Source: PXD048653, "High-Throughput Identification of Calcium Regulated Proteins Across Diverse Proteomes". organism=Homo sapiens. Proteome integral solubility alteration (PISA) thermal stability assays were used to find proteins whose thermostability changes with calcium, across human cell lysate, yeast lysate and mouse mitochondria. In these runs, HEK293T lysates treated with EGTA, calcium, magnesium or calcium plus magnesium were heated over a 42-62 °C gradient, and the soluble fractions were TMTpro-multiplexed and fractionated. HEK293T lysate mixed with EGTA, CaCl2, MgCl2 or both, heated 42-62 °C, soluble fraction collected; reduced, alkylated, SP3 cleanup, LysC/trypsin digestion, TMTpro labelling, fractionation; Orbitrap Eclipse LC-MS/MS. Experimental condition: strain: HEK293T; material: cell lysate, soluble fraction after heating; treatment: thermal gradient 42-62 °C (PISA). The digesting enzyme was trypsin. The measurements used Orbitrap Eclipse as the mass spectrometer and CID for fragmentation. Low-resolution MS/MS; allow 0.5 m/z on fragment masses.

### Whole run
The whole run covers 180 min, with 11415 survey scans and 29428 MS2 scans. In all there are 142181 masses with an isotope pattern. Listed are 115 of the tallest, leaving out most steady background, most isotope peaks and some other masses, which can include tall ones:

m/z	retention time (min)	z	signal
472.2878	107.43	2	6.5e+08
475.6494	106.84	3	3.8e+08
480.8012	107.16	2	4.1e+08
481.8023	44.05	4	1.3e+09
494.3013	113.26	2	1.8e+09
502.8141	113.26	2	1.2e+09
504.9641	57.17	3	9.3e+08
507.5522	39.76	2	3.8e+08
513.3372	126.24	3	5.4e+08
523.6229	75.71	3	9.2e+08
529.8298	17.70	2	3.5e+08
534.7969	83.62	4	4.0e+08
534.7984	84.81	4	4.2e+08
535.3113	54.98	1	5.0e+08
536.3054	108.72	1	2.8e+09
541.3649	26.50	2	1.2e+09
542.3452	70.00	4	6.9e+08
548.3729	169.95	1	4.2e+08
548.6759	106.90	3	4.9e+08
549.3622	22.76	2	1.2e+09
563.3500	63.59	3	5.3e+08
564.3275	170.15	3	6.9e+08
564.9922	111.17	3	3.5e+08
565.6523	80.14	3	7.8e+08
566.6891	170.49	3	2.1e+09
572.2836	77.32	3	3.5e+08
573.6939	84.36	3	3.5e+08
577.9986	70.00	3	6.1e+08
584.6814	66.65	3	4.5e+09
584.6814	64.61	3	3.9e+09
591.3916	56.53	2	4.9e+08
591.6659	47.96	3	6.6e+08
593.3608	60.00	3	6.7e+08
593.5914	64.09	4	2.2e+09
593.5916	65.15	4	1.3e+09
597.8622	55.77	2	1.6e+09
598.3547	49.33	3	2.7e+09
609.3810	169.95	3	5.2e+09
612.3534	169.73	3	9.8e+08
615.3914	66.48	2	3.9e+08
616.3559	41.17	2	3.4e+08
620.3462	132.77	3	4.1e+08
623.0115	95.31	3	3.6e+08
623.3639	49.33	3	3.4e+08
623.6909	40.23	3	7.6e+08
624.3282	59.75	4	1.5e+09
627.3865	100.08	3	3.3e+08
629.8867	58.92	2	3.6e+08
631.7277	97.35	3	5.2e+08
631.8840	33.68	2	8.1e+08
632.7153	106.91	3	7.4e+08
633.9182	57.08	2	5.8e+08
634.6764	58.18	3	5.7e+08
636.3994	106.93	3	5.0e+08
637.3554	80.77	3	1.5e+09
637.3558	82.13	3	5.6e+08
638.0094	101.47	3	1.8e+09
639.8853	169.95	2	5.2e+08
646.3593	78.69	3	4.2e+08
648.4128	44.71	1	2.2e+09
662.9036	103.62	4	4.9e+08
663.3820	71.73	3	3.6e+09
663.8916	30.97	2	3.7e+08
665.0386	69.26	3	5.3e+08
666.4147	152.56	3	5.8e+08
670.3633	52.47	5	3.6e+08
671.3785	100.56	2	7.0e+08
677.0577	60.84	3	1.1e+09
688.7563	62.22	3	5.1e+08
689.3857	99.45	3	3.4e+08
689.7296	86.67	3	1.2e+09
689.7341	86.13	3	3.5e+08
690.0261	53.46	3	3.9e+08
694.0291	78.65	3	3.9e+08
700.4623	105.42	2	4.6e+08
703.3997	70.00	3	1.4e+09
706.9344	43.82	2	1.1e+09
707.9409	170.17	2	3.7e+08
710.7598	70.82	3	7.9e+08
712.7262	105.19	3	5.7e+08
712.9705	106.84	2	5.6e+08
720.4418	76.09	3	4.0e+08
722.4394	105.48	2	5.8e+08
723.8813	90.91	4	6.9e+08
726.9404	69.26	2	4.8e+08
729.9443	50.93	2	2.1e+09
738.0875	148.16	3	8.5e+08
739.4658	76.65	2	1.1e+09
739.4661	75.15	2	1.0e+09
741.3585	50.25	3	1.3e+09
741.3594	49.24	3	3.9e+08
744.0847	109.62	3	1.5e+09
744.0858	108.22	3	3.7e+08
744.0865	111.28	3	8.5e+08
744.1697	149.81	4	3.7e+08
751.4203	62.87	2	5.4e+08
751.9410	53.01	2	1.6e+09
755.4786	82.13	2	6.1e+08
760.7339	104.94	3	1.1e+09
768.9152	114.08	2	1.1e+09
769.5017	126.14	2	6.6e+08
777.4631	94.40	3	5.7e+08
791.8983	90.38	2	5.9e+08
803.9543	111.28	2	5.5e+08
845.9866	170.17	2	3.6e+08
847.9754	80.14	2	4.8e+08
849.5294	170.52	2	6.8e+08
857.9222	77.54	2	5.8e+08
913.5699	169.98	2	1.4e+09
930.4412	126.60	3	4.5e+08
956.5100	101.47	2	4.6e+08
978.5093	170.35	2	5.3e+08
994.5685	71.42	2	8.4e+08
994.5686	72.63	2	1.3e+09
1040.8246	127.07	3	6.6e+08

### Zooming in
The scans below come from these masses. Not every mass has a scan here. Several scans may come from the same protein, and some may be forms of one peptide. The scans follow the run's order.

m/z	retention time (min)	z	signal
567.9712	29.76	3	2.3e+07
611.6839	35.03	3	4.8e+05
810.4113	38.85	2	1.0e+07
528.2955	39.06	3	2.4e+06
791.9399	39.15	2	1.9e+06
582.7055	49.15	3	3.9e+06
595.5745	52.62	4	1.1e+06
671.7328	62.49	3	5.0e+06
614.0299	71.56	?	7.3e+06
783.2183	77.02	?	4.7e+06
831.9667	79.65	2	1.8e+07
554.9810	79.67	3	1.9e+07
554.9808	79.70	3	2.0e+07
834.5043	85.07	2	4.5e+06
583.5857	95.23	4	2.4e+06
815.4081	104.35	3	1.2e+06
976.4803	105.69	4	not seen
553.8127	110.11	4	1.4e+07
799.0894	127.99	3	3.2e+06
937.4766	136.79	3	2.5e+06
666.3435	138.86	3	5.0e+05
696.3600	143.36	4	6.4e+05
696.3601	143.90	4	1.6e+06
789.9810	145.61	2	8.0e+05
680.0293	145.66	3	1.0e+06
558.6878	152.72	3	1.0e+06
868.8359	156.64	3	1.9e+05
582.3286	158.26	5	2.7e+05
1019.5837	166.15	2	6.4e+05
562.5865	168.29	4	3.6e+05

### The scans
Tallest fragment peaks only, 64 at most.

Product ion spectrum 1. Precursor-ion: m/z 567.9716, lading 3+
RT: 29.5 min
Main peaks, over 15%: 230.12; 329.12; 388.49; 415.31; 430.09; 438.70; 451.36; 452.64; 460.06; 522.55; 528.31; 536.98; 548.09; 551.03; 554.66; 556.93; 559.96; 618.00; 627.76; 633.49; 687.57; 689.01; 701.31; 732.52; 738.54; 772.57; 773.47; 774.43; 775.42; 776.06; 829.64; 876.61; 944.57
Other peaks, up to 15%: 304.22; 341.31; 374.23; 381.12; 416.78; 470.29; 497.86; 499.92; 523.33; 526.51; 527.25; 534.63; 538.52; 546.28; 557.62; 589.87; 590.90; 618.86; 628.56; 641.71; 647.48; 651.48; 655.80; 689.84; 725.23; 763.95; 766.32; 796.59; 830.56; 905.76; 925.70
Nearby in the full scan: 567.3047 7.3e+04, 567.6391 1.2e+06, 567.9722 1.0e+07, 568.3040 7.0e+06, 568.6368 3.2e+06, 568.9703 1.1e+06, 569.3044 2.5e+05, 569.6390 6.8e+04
What it could be: no peptide assigned

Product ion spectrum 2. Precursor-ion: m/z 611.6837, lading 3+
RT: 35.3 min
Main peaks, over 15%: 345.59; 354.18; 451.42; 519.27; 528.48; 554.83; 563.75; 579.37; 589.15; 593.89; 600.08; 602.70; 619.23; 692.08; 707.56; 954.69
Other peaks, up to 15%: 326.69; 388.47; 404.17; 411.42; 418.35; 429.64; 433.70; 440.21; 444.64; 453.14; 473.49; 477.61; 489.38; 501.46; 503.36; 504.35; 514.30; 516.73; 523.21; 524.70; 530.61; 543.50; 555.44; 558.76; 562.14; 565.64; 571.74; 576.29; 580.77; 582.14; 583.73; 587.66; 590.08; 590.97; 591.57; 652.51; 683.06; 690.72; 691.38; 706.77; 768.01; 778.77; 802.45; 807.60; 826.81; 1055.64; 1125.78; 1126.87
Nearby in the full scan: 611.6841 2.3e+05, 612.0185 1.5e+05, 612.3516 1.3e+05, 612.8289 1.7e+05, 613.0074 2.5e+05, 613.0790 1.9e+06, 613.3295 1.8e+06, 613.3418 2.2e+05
What it could be:
- [TMTpro]-LAYSSQTAQQK[TMTpro] - 0.99
Peak assignments: 418.35 = b1 | 440.21 = y5^2+ | 451.42 = y1 | 489.38 = b2 | 519.27 = b7-H2O^2+ | 528.48 = b7^2+ | 554.83 = b8-H2O^2+ | 563.75 = b8^2+ | 579.37 = y2 | 591.57 = y8^2+ | 652.51 = b3 | 683.06 = b10-H2O^2+ | 692.08 = b10^2+ | 707.56 = y3 | 954.69 = b6 | 1055.64 = b7

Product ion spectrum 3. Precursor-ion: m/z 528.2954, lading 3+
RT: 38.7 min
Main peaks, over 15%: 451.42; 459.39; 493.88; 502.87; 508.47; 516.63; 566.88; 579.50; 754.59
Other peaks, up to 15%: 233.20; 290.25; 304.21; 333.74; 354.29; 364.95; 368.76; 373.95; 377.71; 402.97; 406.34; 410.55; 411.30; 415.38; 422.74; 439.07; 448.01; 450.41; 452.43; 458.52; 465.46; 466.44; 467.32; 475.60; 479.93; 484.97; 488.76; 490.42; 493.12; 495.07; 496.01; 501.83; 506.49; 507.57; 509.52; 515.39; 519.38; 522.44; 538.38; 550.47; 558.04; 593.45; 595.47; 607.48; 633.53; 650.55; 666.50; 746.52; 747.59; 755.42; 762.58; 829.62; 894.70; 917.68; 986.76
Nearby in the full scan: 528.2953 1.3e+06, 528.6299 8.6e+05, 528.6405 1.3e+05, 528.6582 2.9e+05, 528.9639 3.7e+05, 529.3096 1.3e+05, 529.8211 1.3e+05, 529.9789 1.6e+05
What it could be:
- [TMTpro]-SNTFYSAGK[TMTpro] - 0.99
Peak assignments: 333.74 = y4^2+ | 415.38 = y5^2+ | 451.42 = y1 | 452.43 = y1 M+1 | 459.39 = b5^2+ | 490.42 = y2-H2O | 493.88 = b6-H2O^2+ | 502.87 = b6^2+ | 506.49 = b2 | 508.47 = y2 | 509.52 = y2 M+1 | 538.38 = b7^2+ | 566.88 = b8^2+ | 579.50 = y3 | 607.48 = b3 | 666.50 = y4 | 754.59 = b4 | 755.42 = b4 M+1 | 829.62 = y5 | 917.68 = b5

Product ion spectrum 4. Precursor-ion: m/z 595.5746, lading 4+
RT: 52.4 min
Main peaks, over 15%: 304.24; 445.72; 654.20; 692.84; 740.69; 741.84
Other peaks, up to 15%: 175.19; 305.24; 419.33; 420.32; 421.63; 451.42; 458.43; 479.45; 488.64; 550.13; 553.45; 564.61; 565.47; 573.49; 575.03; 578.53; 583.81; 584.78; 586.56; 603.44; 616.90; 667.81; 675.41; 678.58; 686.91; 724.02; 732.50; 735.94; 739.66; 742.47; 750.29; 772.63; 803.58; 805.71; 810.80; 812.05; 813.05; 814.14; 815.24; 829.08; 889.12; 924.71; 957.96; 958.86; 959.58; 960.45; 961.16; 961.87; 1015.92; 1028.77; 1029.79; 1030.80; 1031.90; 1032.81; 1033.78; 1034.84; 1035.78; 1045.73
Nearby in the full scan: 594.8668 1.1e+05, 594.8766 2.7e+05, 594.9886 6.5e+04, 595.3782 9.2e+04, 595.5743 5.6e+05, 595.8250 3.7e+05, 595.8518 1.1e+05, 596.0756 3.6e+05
What it could be:
- [TMTpro]-DK[TMTpro]RNPDELAEALDER - 0.99
Peak assignments: 304.24 = y2 | 419.33 = y3 | 420.32 = b1 | 603.44 = y5 | 654.20 = y14^3+ | 692.84 = b13^3+ | 803.58 = y7 | 889.12 = b10^2+ | 924.71 = b11^2+ | 1045.73 = y9

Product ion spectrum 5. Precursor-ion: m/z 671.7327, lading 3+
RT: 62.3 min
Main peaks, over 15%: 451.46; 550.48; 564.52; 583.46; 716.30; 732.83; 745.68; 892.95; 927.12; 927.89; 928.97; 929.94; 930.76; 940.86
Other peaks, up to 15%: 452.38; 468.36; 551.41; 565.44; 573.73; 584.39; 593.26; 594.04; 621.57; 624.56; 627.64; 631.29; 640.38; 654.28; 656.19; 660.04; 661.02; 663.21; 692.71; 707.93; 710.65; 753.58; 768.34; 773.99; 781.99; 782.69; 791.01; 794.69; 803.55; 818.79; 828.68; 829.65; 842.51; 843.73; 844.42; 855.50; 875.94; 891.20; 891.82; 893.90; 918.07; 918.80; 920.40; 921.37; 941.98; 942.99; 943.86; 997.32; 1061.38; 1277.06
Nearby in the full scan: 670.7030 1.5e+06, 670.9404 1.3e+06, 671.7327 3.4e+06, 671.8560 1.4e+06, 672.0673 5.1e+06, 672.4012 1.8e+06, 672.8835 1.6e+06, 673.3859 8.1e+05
What it could be:
- [TMTpro]-YDGLK[TMTpro]YDVK[TMTpro] - 0.99
Peak assignments: 451.46 = y1 | 452.38 = y1 M+1 | 468.36 = b1 | 550.48 = y2 | 551.41 = y2 M+1 | 583.46 = b2 | 584.39 = b2 M+1 | 640.38 = b3 | 716.30 = y7^2+ | 732.83 = b7^2+ | 753.58 = b4 | 781.99 = b8^2+ | 828.68 = y4 | 829.65 = y4 M+1

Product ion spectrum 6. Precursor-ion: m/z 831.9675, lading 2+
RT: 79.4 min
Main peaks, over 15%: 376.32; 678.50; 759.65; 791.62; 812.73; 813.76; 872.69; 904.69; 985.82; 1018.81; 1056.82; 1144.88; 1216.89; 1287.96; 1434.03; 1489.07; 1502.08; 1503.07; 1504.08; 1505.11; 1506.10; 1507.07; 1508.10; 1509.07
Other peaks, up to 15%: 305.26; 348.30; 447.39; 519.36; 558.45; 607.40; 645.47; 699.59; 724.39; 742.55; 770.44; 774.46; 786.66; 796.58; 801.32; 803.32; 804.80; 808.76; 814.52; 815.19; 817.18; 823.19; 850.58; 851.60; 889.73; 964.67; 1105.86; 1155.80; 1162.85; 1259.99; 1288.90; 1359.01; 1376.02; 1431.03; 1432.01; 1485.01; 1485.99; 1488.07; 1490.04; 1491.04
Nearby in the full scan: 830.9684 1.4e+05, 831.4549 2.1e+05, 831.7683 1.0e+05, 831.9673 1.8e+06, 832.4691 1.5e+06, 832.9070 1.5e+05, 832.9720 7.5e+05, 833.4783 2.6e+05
What it could be:
- [TMTpro]-AAC[Carbamidomethyl]ALLNSGGGVIR - 0.99
Peak assignments: 376.32 = b1 | 447.39 = b2 | 558.45 = y6 | 607.40 = b3 | 645.47 = y7 | 678.50 = b4 | 742.55 = y8-NH3 | 759.65 = y8 | 791.62 = b5 | 823.19 = prec-H2O^2+ | 872.69 = y9 | 904.69 = b6 | 985.82 = y10 | 1018.81 = b7 | 1056.82 = y11 | 1105.86 = b8 | 1144.88 = b9-H2O | 1162.85 = b9 | 1216.89 = y12 | 1259.99 = b11-NH3 | 1287.96 = y13 | 1288.90 = y13 M+1 | 1376.02 = b12 | 1489.07 = b13 | 1490.04 = b13 M+1

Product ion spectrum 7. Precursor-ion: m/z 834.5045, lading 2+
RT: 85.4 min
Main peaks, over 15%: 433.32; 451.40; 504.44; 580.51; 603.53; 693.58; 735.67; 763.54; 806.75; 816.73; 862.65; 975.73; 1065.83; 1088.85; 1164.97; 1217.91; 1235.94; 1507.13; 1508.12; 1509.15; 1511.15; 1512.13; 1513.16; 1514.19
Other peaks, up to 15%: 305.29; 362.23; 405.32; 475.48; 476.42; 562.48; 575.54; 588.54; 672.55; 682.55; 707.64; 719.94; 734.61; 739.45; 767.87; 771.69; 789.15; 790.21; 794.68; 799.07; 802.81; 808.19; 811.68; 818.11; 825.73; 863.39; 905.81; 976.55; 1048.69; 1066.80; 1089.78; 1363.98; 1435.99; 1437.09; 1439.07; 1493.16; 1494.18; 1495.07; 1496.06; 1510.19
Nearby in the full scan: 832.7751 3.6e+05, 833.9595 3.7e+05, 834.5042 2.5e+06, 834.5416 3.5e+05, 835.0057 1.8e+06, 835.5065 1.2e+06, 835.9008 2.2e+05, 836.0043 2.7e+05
What it could be:
- [TMTpro]-QAVC[Carbamidomethyl]VLIEK[TMTpro] - 0.99
Peak assignments: 405.32 = a1 | 433.32 = b1 | 451.40 = y1 | 504.44 = b2 | 562.48 = y2-H2O | 575.54 = a3 | 580.51 = y2 | 603.53 = b3 | 693.58 = y3 | 763.54 = b4 | 806.75 = y4 | 825.73 = prec-H2O^2+ | 862.65 = b5 | 905.81 = y5 | 975.73 = b6 | 976.55 = b6 M+1 | 1048.69 = y6-NH3 | 1065.83 = y6 | 1066.80 = y6 M+1 | 1088.85 = b7 | 1089.78 = b7 M+1 | 1164.97 = y7 | 1217.91 = b8 | 1235.94 = y8

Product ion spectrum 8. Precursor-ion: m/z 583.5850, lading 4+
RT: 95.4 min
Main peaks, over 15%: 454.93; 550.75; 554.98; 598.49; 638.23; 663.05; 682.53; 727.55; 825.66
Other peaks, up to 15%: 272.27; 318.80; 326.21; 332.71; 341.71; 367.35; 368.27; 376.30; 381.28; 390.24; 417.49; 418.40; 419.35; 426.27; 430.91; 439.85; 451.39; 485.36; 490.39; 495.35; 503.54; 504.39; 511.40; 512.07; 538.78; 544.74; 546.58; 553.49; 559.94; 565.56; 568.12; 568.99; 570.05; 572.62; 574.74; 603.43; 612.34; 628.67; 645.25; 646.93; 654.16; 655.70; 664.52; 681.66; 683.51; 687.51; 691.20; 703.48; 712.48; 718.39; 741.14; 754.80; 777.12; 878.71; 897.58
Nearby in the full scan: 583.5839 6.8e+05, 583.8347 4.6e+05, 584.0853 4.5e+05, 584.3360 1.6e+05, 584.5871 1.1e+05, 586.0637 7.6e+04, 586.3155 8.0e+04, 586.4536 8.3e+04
What it could be:
- [TMTpro]-IYTPVEESSIGK[TMTpro]FPR - 0.99
Peak assignments: 272.27 = y2 | 390.24 = a1 or b4^2+ | 418.40 = b1 | 439.85 = b5^2+ | 454.93 = y5^2+ | 504.39 = b6^2+ | 511.40 = y6^2+ | 550.75 = y12^3+ | 553.49 = a2 | 554.98 = y7^2+ | 598.49 = y8^2+ | 663.05 = y9^2+ | 664.52 = b3-H2O | 682.53 = b3 | 683.51 = b3 M+1 | 703.48 = b10-H2O^2+ | 727.55 = y10^2+ | 777.12 = y11^2+ | 825.66 = y12^2+ | 878.71 = b5

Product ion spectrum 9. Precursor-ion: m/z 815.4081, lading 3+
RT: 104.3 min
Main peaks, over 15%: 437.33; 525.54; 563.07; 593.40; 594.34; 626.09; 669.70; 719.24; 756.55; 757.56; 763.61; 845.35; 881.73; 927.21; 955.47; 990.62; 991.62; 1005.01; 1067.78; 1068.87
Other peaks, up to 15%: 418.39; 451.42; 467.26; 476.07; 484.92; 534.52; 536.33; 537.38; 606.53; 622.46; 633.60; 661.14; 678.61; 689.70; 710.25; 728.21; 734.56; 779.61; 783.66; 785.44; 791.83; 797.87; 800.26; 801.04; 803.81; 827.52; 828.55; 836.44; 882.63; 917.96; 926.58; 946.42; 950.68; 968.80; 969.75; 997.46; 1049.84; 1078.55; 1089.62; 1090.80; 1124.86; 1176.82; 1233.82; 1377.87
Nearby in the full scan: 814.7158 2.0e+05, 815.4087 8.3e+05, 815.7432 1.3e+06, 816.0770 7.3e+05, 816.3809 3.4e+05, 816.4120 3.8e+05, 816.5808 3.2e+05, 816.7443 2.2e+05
What it could be:
- [TMTpro]-ISGATFSVGSGSVYAYGVM[Oxidation]DR - 0.99
Peak assignments: 418.39 = b1 | 437.33 = y3 | 484.92 = b7^2+ | 534.52 = a3 | 536.33 = y4 | 563.07 = b9^2+ | 593.40 = y5 | 594.34 = y5 M+1 | 606.53 = b10^2+ | 626.09 = b11-H2O^2+ | 633.60 = b4 | 661.14 = y12^2+ | 669.70 = b12-H2O^2+ | 678.61 = b12^2+ | 689.70 = y13^2+ | 719.24 = b13-H2O^2+ | 728.21 = b13^2+ | 734.56 = b5 | 756.55 = y6 | 757.56 = y6 M+1 | 827.52 = y7 | 828.55 = y7 M+1 | 845.35 = b15^2+ | 881.73 = b6 | 882.63 = b6 M+1 | 926.58 = b16^2+ | 950.68 = b7-H2O | 955.47 = b17^2+ | 968.80 = b7 | 969.75 = b7 M+1 | 990.62 = y8 | 991.62 = y8 M+1 | 1005.01 = b18^2+ or y20-H2O^2+ | 1049.84 = b8-H2O | 1067.78 = b8 | 1068.87 = b8 M+1 | 1089.62 = y9 | 1090.80 = y9 M+1 | 1124.86 = b9 | 1176.82 = y10 | 1233.82 = y11 | 1377.87 = y13

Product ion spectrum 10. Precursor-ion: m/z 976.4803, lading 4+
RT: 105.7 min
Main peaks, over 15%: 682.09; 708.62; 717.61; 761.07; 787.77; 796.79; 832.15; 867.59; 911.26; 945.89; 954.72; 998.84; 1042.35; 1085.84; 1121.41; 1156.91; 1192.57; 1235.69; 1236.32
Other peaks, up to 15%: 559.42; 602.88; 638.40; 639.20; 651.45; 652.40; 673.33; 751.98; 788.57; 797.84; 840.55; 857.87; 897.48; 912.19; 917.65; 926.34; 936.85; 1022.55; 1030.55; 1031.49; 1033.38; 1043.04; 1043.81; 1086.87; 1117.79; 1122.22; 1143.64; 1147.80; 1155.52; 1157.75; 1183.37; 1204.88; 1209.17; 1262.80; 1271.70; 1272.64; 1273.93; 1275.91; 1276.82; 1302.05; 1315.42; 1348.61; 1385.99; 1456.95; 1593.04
What it could be:
- [TMTpro]-RSTAPSAAASASASAAASSPAGGGAEALELLEHC[Carbamidomethyl]GVC[Carbamidomethyl]R - 0.99
Peak assignments: 559.42 = b9^2+ | 602.88 = b10^2+ | 638.40 = b11^2+ | 651.45 = y5 | 652.40 = y5 M+1 | 682.09 = b12^2+ | 717.61 = b13^2+ | 761.07 = b14^2+ | 796.79 = b15^2+ | 832.15 = b16^2+ | 867.59 = b17^2+ | 911.26 = b18^2+ | 954.72 = b19^2+ | 998.84 = y19^2+ | 1030.55 = y8 | 1042.35 = y20^2+ | 1085.84 = y21^2+ or y35^3+ | 1117.79 = b9 | 1121.41 = y22^2+ | 1143.64 = y9 | 1156.91 = y23^2+ | 1204.88 = b10 | 1235.69 = y25^2+ | 1272.64 = y10 | 1275.91 = b11 | 1276.82 = b11 M+1

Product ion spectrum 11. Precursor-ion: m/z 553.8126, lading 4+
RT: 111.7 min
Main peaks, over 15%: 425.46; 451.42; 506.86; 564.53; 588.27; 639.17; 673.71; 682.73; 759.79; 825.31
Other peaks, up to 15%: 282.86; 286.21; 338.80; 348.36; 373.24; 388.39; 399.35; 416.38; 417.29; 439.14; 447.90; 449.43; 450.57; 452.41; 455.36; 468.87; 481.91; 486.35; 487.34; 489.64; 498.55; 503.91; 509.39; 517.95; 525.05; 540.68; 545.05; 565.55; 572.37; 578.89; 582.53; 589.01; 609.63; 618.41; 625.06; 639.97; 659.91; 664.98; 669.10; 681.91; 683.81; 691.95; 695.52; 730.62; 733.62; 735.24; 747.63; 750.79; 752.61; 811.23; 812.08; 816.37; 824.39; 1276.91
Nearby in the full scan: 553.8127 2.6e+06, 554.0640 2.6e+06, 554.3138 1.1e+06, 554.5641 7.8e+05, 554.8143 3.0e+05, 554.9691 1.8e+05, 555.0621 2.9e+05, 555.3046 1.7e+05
What it could be: no reliable match

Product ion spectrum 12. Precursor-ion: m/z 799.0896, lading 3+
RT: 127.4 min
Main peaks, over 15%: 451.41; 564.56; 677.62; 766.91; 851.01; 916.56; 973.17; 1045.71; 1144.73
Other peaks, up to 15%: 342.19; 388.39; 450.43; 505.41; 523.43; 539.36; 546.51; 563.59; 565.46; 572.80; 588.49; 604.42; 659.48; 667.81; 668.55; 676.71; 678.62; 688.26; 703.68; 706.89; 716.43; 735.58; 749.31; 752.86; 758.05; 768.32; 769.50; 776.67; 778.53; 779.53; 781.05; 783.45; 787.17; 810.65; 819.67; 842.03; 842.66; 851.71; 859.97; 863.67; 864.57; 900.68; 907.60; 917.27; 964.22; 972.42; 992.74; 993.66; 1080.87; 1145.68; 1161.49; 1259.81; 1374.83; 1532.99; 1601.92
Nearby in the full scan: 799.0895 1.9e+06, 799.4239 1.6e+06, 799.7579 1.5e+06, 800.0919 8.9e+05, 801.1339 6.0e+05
What it could be:
- [TMTpro]-DYGEFEVDDGTSVLLK[TMTpro] - 0.99
Peak assignments: 451.41 = y1 | 523.43 = b6^2+ | 546.51 = y2-H2O | 564.56 = y2 | 572.80 = b7^2+ | 677.62 = y3 | 678.62 = y3 M+1 | 716.43 = b10^2+ | 758.05 = b11-H2O^2+ | 766.91 = b11^2+ | 769.50 = b4 | 776.67 = y4 | 810.65 = b12^2+ | 851.01 = b13-H2O^2+ | 859.97 = b13^2+ | 863.67 = y5 | 864.57 = y5 M+1 | 916.56 = b5 or b14^2+ | 964.22 = b15-H2O^2+ | 973.17 = b15^2+ | 1045.71 = b6 | 1144.73 = b7 | 1145.68 = b7 M+1 | 1259.81 = b8 | 1374.83 = b9

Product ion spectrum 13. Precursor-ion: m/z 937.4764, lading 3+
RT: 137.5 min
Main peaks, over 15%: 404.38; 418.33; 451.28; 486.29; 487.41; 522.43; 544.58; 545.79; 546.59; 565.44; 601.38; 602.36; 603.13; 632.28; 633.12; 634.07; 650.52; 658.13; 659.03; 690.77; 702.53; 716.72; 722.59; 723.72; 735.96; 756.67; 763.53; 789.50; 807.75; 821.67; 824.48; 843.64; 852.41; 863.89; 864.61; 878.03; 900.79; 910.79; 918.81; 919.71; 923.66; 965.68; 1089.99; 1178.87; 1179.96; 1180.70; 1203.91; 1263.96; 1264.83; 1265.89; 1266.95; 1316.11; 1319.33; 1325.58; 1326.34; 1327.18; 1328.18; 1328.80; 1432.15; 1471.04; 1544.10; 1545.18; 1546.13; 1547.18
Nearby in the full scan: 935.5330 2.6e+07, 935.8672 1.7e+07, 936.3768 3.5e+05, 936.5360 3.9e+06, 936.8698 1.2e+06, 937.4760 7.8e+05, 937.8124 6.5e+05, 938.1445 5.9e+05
What it could be:
- [TMTpro]-SEEITTGSAW[Dioxidation]FSFLESHNK[TMTpro] - 0.80
- anything else - 0.20
Peak assignments: 451.28 = y1 | 544.58 = y10^3+ | 565.44 = y2 | 650.52 = b3 | 702.53 = y3 | 763.53 = b4 | 789.50 = y4 | 864.61 = b5 | 918.81 = y5 | 919.71 = y5 M+1 | 923.66 = y13^2+ | 965.68 = b6 | 1178.87 = y7 | 1180.70 = b9 or b18^2+ | 1265.89 = y8 | 1266.95 = y8 M+1

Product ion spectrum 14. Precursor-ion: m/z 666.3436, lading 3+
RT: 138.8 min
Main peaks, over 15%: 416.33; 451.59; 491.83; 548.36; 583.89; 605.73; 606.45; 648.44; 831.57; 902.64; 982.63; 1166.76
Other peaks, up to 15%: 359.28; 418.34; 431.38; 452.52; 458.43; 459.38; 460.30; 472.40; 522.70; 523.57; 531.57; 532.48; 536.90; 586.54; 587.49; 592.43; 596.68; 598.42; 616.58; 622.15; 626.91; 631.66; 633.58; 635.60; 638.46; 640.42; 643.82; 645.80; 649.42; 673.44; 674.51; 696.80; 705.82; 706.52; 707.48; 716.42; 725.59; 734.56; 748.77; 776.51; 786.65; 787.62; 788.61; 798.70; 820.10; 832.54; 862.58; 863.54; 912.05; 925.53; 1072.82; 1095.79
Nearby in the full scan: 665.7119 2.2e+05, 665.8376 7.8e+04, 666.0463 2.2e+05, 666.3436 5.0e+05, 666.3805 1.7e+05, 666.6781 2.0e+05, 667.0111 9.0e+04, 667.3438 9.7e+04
What it could be:
- [TMTpro]-IC[Carbamidomethyl]ESMGLAPFDLSPR - 0.99
Peak assignments: 359.28 = y3 | 416.33 = y7^2+ | 472.40 = y4 | 536.90 = y10^2+ | 548.36 = b7^2+ | 583.89 = b8^2+ | 587.49 = y5 | 707.48 = b3 | 734.56 = y6 | 776.51 = b4-H2O | 820.10 = b12^2+ | 831.57 = y7 | 832.54 = y7 M+1 | 863.54 = b13^2+ | 902.64 = y8 | 925.53 = b5 | 982.63 = b6 | 1072.82 = y10 | 1095.79 = b7 | 1166.76 = b8

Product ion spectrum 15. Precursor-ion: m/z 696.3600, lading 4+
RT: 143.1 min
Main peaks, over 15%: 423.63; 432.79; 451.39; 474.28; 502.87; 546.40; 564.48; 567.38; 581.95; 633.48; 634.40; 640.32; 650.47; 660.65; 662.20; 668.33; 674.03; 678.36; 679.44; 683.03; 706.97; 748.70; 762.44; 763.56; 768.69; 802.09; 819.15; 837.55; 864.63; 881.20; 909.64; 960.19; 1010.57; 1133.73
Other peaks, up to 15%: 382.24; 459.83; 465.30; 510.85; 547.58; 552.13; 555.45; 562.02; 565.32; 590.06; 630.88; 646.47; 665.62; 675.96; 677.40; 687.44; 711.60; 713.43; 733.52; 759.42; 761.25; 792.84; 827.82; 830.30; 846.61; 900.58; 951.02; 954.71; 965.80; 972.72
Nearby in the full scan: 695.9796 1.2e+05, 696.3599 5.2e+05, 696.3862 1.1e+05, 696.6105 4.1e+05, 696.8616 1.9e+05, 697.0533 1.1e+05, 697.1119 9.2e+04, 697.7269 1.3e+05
What it could be:
- [TMTpro]-SEEITTGSAW[Trp->Kynurenin]FSFLESHNK[TMTpro] - 0.90
Peak assignments: 451.39 = y1 | 590.06 = y7^2+ | 650.47 = b3 | 706.97 = y9^2+ | 759.42 = b11^2+ | 802.09 = y10^2+ | 837.55 = y11^2+ | 846.61 = b5-H2O | 864.63 = b5 | 881.20 = y12^2+ | 900.58 = y5-H2O or y13-H2O^2+ | 909.64 = y13^2+ | 960.19 = y14^2+ | 965.80 = b6 | 1010.57 = y15^2+

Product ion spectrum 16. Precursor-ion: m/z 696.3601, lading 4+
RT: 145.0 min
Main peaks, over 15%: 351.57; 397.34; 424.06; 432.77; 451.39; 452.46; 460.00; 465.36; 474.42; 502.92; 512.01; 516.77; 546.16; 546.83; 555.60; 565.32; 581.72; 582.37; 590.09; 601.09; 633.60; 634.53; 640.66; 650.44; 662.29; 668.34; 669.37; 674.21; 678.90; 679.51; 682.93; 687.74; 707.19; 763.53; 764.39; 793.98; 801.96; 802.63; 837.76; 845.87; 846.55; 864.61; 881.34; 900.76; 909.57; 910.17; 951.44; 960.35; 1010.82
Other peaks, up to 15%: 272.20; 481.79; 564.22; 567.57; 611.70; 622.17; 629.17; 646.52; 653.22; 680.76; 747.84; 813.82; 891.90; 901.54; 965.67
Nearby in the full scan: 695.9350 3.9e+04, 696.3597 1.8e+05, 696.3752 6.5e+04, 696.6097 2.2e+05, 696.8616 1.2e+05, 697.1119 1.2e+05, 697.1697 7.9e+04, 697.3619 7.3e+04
The same precursor as scan 15, but 2 min later. Shared peaks include scan 15's y7^2+, y9^2+, y10^2+, y11^2+, y12^2+, y13^2+, y14^2+ and y15^2+.
What it could be:
- [TMTpro]-SEEITTGSAW[Trp->Kynurenin]FSFLESHNK[TMTpro] - 0.90
Peak assignments: 451.39 = y1 | 452.46 = y1 M+1 | 460.00 = y5^2+ | 565.32 = y2 | 590.09 = y7^2+ | 633.60 = y8^2+ | 640.66 = y14^3+ | 650.44 = b3 | 707.19 = y9^2+ | 763.53 = b4 | 764.39 = b4 M+1 | 801.96 = y10^2+ | 837.76 = y11^2+ | 846.55 = b5-H2O | 864.61 = b5 | 881.34 = y12^2+ | 909.57 = y13^2+ | 960.35 = y14^2+ | 965.67 = b6 | 1010.82 = y15^2+

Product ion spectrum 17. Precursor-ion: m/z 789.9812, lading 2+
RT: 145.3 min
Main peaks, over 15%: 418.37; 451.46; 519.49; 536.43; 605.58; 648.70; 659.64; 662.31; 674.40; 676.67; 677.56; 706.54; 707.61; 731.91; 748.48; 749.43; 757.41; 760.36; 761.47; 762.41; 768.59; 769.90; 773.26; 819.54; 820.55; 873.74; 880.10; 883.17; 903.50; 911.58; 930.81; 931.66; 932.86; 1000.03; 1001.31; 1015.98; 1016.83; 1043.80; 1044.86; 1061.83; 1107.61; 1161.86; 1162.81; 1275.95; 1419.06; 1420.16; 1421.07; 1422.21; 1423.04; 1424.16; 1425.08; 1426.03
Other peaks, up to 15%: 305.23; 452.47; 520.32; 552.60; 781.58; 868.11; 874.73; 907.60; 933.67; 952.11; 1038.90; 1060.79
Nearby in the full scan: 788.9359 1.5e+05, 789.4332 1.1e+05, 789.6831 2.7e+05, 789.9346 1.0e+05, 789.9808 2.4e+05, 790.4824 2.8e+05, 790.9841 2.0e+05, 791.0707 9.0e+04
What it could be:
- [TMTpro]-ITQLLGLPTYR - 0.90
Peak assignments: 418.37 = b1 | 519.49 = b2 | 520.32 = b2 M+1 | 536.43 = y4 | 706.54 = y6 | 819.54 = y7 | 873.74 = b5 | 930.81 = b6 | 1043.80 = b7 | 1060.79 = y9 | 1161.86 = y10

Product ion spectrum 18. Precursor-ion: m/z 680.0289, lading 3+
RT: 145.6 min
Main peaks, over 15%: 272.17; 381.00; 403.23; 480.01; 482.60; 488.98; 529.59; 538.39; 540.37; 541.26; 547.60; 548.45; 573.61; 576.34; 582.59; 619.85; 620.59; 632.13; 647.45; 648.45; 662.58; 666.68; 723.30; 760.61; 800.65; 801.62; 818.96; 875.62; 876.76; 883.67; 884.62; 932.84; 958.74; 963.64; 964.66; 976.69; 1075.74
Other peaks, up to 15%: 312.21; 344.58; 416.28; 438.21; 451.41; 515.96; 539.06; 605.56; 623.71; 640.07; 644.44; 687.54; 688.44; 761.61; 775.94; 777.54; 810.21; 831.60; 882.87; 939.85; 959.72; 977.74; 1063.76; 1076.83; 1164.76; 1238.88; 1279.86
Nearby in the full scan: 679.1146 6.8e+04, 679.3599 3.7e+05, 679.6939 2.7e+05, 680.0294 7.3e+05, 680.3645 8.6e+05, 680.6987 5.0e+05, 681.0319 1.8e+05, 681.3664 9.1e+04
What it could be:
- [TMTpro]-DQVLDTVYLFHMPR - 0.99
Peak assignments: 272.17 = y2 | 403.23 = y3 | 482.60 = y7^2+ | 488.98 = b6^2+ | 529.59 = b7-H2O^2+ | 538.39 = b7^2+ | 540.37 = y4 | 541.26 = y4 M+1 | 548.45 = b2 | 573.61 = y9-H2O^2+ | 582.59 = y9^2+ | 640.07 = y10^2+ | 647.45 = b3 | 648.45 = b3 M+1 | 687.54 = y5 | 760.61 = b4 | 761.61 = b4 M+1 | 800.65 = y6 | 801.62 = y6 M+1 | 810.21 = y13^2+ | 875.62 = b5 | 876.76 = b5 M+1 | 932.84 = b13^2+ | 958.74 = b6-H2O | 959.72 = b6-H2O M+1 | 963.64 = y7 | 976.69 = b6 | 977.74 = b6 M+1 | 1075.74 = b7 | 1076.83 = b7 M+1 | 1238.88 = b8

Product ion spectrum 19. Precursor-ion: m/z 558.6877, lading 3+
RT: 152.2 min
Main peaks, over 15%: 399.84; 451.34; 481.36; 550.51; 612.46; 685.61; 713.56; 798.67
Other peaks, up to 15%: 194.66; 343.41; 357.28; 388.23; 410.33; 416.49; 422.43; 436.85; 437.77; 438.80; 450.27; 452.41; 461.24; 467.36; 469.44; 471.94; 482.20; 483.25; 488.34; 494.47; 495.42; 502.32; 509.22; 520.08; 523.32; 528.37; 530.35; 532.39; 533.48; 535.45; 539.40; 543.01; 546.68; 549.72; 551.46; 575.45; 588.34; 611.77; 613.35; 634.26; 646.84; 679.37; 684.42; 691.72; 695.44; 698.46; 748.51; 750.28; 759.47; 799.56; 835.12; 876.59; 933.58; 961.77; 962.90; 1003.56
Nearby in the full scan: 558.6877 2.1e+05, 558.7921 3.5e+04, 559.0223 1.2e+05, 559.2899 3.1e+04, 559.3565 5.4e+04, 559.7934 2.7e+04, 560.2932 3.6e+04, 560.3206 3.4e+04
What it could be:
- [TMTpro]-VPAILYYVK[TMTpro] - 0.99
Peak assignments: 343.41 = b4^2+ | 357.28 = y3^2+ | 399.84 = b5^2+ | 438.80 = y4^2+ | 451.34 = y1 | 452.41 = y1 M+1 | 481.36 = b6^2+ | 495.42 = y5^2+ | 533.48 = y2-NH3 | 550.51 = y2 | 551.46 = y2 M+1 | 612.46 = b8^2+ | 685.61 = b4 | 713.56 = y3 | 798.67 = b5 | 799.56 = b5 M+1 | 876.59 = y4 | 961.77 = b6 | 962.90 = b6 M+1

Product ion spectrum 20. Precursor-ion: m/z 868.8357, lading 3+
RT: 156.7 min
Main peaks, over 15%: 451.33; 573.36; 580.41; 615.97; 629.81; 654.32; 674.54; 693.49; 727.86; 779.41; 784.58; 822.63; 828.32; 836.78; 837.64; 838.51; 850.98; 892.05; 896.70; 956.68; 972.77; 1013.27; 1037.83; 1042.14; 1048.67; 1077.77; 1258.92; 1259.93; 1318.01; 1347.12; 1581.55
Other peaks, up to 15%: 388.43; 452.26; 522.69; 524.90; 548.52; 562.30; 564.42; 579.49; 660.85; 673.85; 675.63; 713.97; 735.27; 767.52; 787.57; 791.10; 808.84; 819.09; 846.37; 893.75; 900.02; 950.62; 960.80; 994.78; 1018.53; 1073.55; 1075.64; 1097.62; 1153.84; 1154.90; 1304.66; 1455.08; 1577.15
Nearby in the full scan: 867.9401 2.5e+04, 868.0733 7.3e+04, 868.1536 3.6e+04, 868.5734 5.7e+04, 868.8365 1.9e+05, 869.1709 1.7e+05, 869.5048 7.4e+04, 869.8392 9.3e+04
What it could be:
- [TMTpro]-QLQYPNPLPVLSGAELEK[TMTpro] - 0.99
Peak assignments: 451.33 = y1 | 452.26 = y1 M+1 | 580.41 = y2 | 674.54 = b3 | 675.63 = b3 M+1 | 693.49 = y3 | 779.41 = y12^2+ | 784.58 = b11^2+ | 819.09 = b12-H2O^2+ | 822.63 = y4 | 828.32 = b12^2+ | 837.64 = b4 | 838.51 = b4 M+1 | 892.05 = b14^2+ | 893.75 = y5 | 950.62 = y6 | 956.68 = b15^2+ | 1013.27 = b16^2+ | 1037.83 = y7 | 1048.67 = b6 | 1077.77 = b17^2+ or y17-H2O^2+ | 1258.92 = b8 | 1259.93 = b8 M+1 | 1455.08 = b10

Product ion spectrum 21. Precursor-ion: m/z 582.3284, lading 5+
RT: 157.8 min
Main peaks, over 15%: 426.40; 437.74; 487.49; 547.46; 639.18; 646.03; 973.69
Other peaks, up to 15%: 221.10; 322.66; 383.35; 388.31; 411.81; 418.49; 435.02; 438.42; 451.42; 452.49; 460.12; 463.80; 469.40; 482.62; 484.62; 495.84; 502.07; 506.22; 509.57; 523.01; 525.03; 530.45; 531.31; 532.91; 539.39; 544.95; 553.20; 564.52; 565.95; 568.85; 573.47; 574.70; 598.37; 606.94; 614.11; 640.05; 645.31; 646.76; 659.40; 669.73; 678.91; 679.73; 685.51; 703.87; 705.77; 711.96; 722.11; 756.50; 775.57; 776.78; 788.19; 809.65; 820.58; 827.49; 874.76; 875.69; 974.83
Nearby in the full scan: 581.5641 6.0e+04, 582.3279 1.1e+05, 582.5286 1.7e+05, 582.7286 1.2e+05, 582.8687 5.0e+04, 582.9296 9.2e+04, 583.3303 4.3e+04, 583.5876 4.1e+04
What it could be:
- [TMTpro]-IEPMVVPGVEFEPMLIPHHK[TMTpro] - 0.99
Peak assignments: 388.31 = b4^2+ | 418.49 = b1 | 451.42 = y1 | 487.49 = b6^2+ | 547.46 = b2 | 564.52 = b8^2+ | 639.18 = y8^2+ | 646.03 = y14^3+ | 711.96 = y16^3+ | 775.57 = b4 | 874.76 = b5 | 875.69 = b5 M+1 | 973.69 = b6 | 974.83 = b6 M+1

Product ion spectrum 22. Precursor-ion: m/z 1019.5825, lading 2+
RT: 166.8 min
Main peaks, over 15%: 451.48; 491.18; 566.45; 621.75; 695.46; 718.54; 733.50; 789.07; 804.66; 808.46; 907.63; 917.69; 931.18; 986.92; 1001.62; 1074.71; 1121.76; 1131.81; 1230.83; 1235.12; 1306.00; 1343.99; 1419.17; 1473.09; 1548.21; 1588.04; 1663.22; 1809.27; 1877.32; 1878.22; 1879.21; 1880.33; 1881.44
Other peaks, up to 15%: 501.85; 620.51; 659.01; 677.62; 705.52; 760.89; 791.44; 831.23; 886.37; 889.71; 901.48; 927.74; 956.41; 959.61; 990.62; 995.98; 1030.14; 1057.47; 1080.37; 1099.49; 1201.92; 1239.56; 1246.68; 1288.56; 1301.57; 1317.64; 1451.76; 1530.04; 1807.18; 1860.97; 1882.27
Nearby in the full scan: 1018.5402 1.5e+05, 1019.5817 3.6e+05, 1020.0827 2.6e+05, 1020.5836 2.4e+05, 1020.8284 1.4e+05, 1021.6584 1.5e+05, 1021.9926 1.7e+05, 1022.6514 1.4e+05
What it could be: no peptide assigned

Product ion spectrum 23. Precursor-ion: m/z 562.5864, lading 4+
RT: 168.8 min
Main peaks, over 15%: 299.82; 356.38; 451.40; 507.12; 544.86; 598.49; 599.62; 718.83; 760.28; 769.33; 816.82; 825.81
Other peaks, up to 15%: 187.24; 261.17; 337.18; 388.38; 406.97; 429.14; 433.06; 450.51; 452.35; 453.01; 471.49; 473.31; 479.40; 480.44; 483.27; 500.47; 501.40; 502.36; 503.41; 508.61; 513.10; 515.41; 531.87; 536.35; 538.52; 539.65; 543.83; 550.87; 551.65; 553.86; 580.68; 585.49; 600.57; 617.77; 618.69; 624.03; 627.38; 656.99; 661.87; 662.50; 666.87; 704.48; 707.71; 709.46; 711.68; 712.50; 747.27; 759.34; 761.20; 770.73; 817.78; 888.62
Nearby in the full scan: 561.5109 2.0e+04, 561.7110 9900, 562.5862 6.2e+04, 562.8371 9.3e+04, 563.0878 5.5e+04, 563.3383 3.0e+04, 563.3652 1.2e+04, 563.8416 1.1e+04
What it could be:
- [TMTpro]-DVPLVHLDEITLFK[TMTpro] - 0.99
Peak assignments: 299.82 = y2^2+ | 356.38 = y3^2+ | 451.40 = y1 | 452.35 = y1 M+1 | 507.12 = y10^3+ | 544.86 = y11^3+ | 585.49 = y7^2+ | 598.49 = y2 | 599.62 = y2 M+1 | 661.87 = b9^2+ | 718.83 = b10^2+ | 760.28 = y10^2+ | 769.33 = b11^2+ | 816.82 = y11^2+ | 825.81 = b12^2+

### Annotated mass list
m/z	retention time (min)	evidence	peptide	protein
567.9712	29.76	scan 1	unassigned	-
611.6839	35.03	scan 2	[TMTpro]-LAYSSQTAQQK[TMTpro]	KIF13A
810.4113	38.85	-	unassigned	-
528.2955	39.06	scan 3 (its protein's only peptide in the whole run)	[TMTpro]-SNTFYSAGK[TMTpro]	THOC1 (rests on one peptide)
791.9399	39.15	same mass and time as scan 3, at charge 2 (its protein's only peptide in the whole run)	[TMTpro]-SNTFYSAGK[TMTpro]	THOC1 (rests on one peptide)
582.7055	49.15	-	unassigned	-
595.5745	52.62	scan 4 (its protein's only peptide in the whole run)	[TMTpro]-DK[TMTpro]RNPDELAEALDER	GIPC1 (rests on one peptide)
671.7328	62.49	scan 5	[TMTpro]-YDGLK[TMTpro]YDVK[TMTpro]	TSN
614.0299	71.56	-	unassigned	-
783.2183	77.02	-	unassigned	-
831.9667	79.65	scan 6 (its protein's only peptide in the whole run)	[TMTpro]-AAC[Carbamidomethyl]ALLNSGGGVIR	SLFN11 (rests on one peptide)
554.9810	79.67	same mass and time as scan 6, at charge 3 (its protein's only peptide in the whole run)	[TMTpro]-AAC[Carbamidomethyl]ALLNSGGGVIR	SLFN11 (rests on one peptide)
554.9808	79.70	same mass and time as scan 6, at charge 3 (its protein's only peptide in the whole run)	[TMTpro]-AAC[Carbamidomethyl]ALLNSGGGVIR	SLFN11 (rests on one peptide)
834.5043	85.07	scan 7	[TMTpro]-QAVC[Carbamidomethyl]VLIEK[TMTpro]	TBCD
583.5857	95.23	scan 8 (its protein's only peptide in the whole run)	[TMTpro]-IYTPVEESSIGK[TMTpro]FPR	ANAPC10 (rests on one peptide)
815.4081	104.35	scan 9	[TMTpro]-ISGATFSVGSGSVYAYGVM[Oxidation]DR	PSMB5
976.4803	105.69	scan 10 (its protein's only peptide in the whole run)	[TMTpro]-RSTAPSAAASASASAAASSPAGGGAEALELLEHC[Carbamidomethyl]GVC[Carbamidomethyl]R	TRIM28 (rests on one peptide)
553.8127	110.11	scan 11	unassigned	-
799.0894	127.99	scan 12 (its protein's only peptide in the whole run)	[TMTpro]-DYGEFEVDDGTSVLLK[TMTpro]	GINS1 (rests on one peptide)
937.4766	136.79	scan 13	[TMTpro]-SEEITTGSAW[Dioxidation]FSFLESHNK[TMTpro] (uncertain)	PEA15, if the peptide is right
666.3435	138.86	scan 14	[TMTpro]-IC[Carbamidomethyl]ESMGLAPFDLSPR	EEF2K
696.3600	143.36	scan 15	[TMTpro]-SEEITTGSAW[Trp->Kynurenin]FSFLESHNK[TMTpro]	PEA15
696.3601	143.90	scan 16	[TMTpro]-SEEITTGSAW[Trp->Kynurenin]FSFLESHNK[TMTpro]	PEA15
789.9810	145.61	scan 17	[TMTpro]-ITQLLGLPTYR	TBCD
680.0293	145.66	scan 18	[TMTpro]-DQVLDTVYLFHMPR	PAN2
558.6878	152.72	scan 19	[TMTpro]-VPAILYYVK[TMTpro]	PAN2
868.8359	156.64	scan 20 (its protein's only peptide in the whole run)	[TMTpro]-QLQYPNPLPVLSGAELEK[TMTpro]	VPS39 (rests on one peptide)
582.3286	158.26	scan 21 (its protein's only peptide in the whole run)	[TMTpro]-IEPMVVPGVEFEPMLIPHHK[TMTpro]	DDHD2 (rests on one peptide)
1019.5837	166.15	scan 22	unassigned	-
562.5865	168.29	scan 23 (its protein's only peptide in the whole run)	[TMTpro]-DVPLVHLDEITLFK[TMTpro]	FBXL18 (rests on one peptide)

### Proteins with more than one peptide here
- Scans 7 and 17: 2 peptides of Tubulin-specific chaperone D (TBCD, Q9BTW9). These scans cover residues 678-686 and 969-979 of its 1192 residues.
- Scans 18 and 19: 2 peptides of PAN2-PAN3 deadenylation complex catalytic subunit PAN2 (PAN2, Q504Q3). These scans cover residues 915-923 and 1098-1111 of its 1202 residues.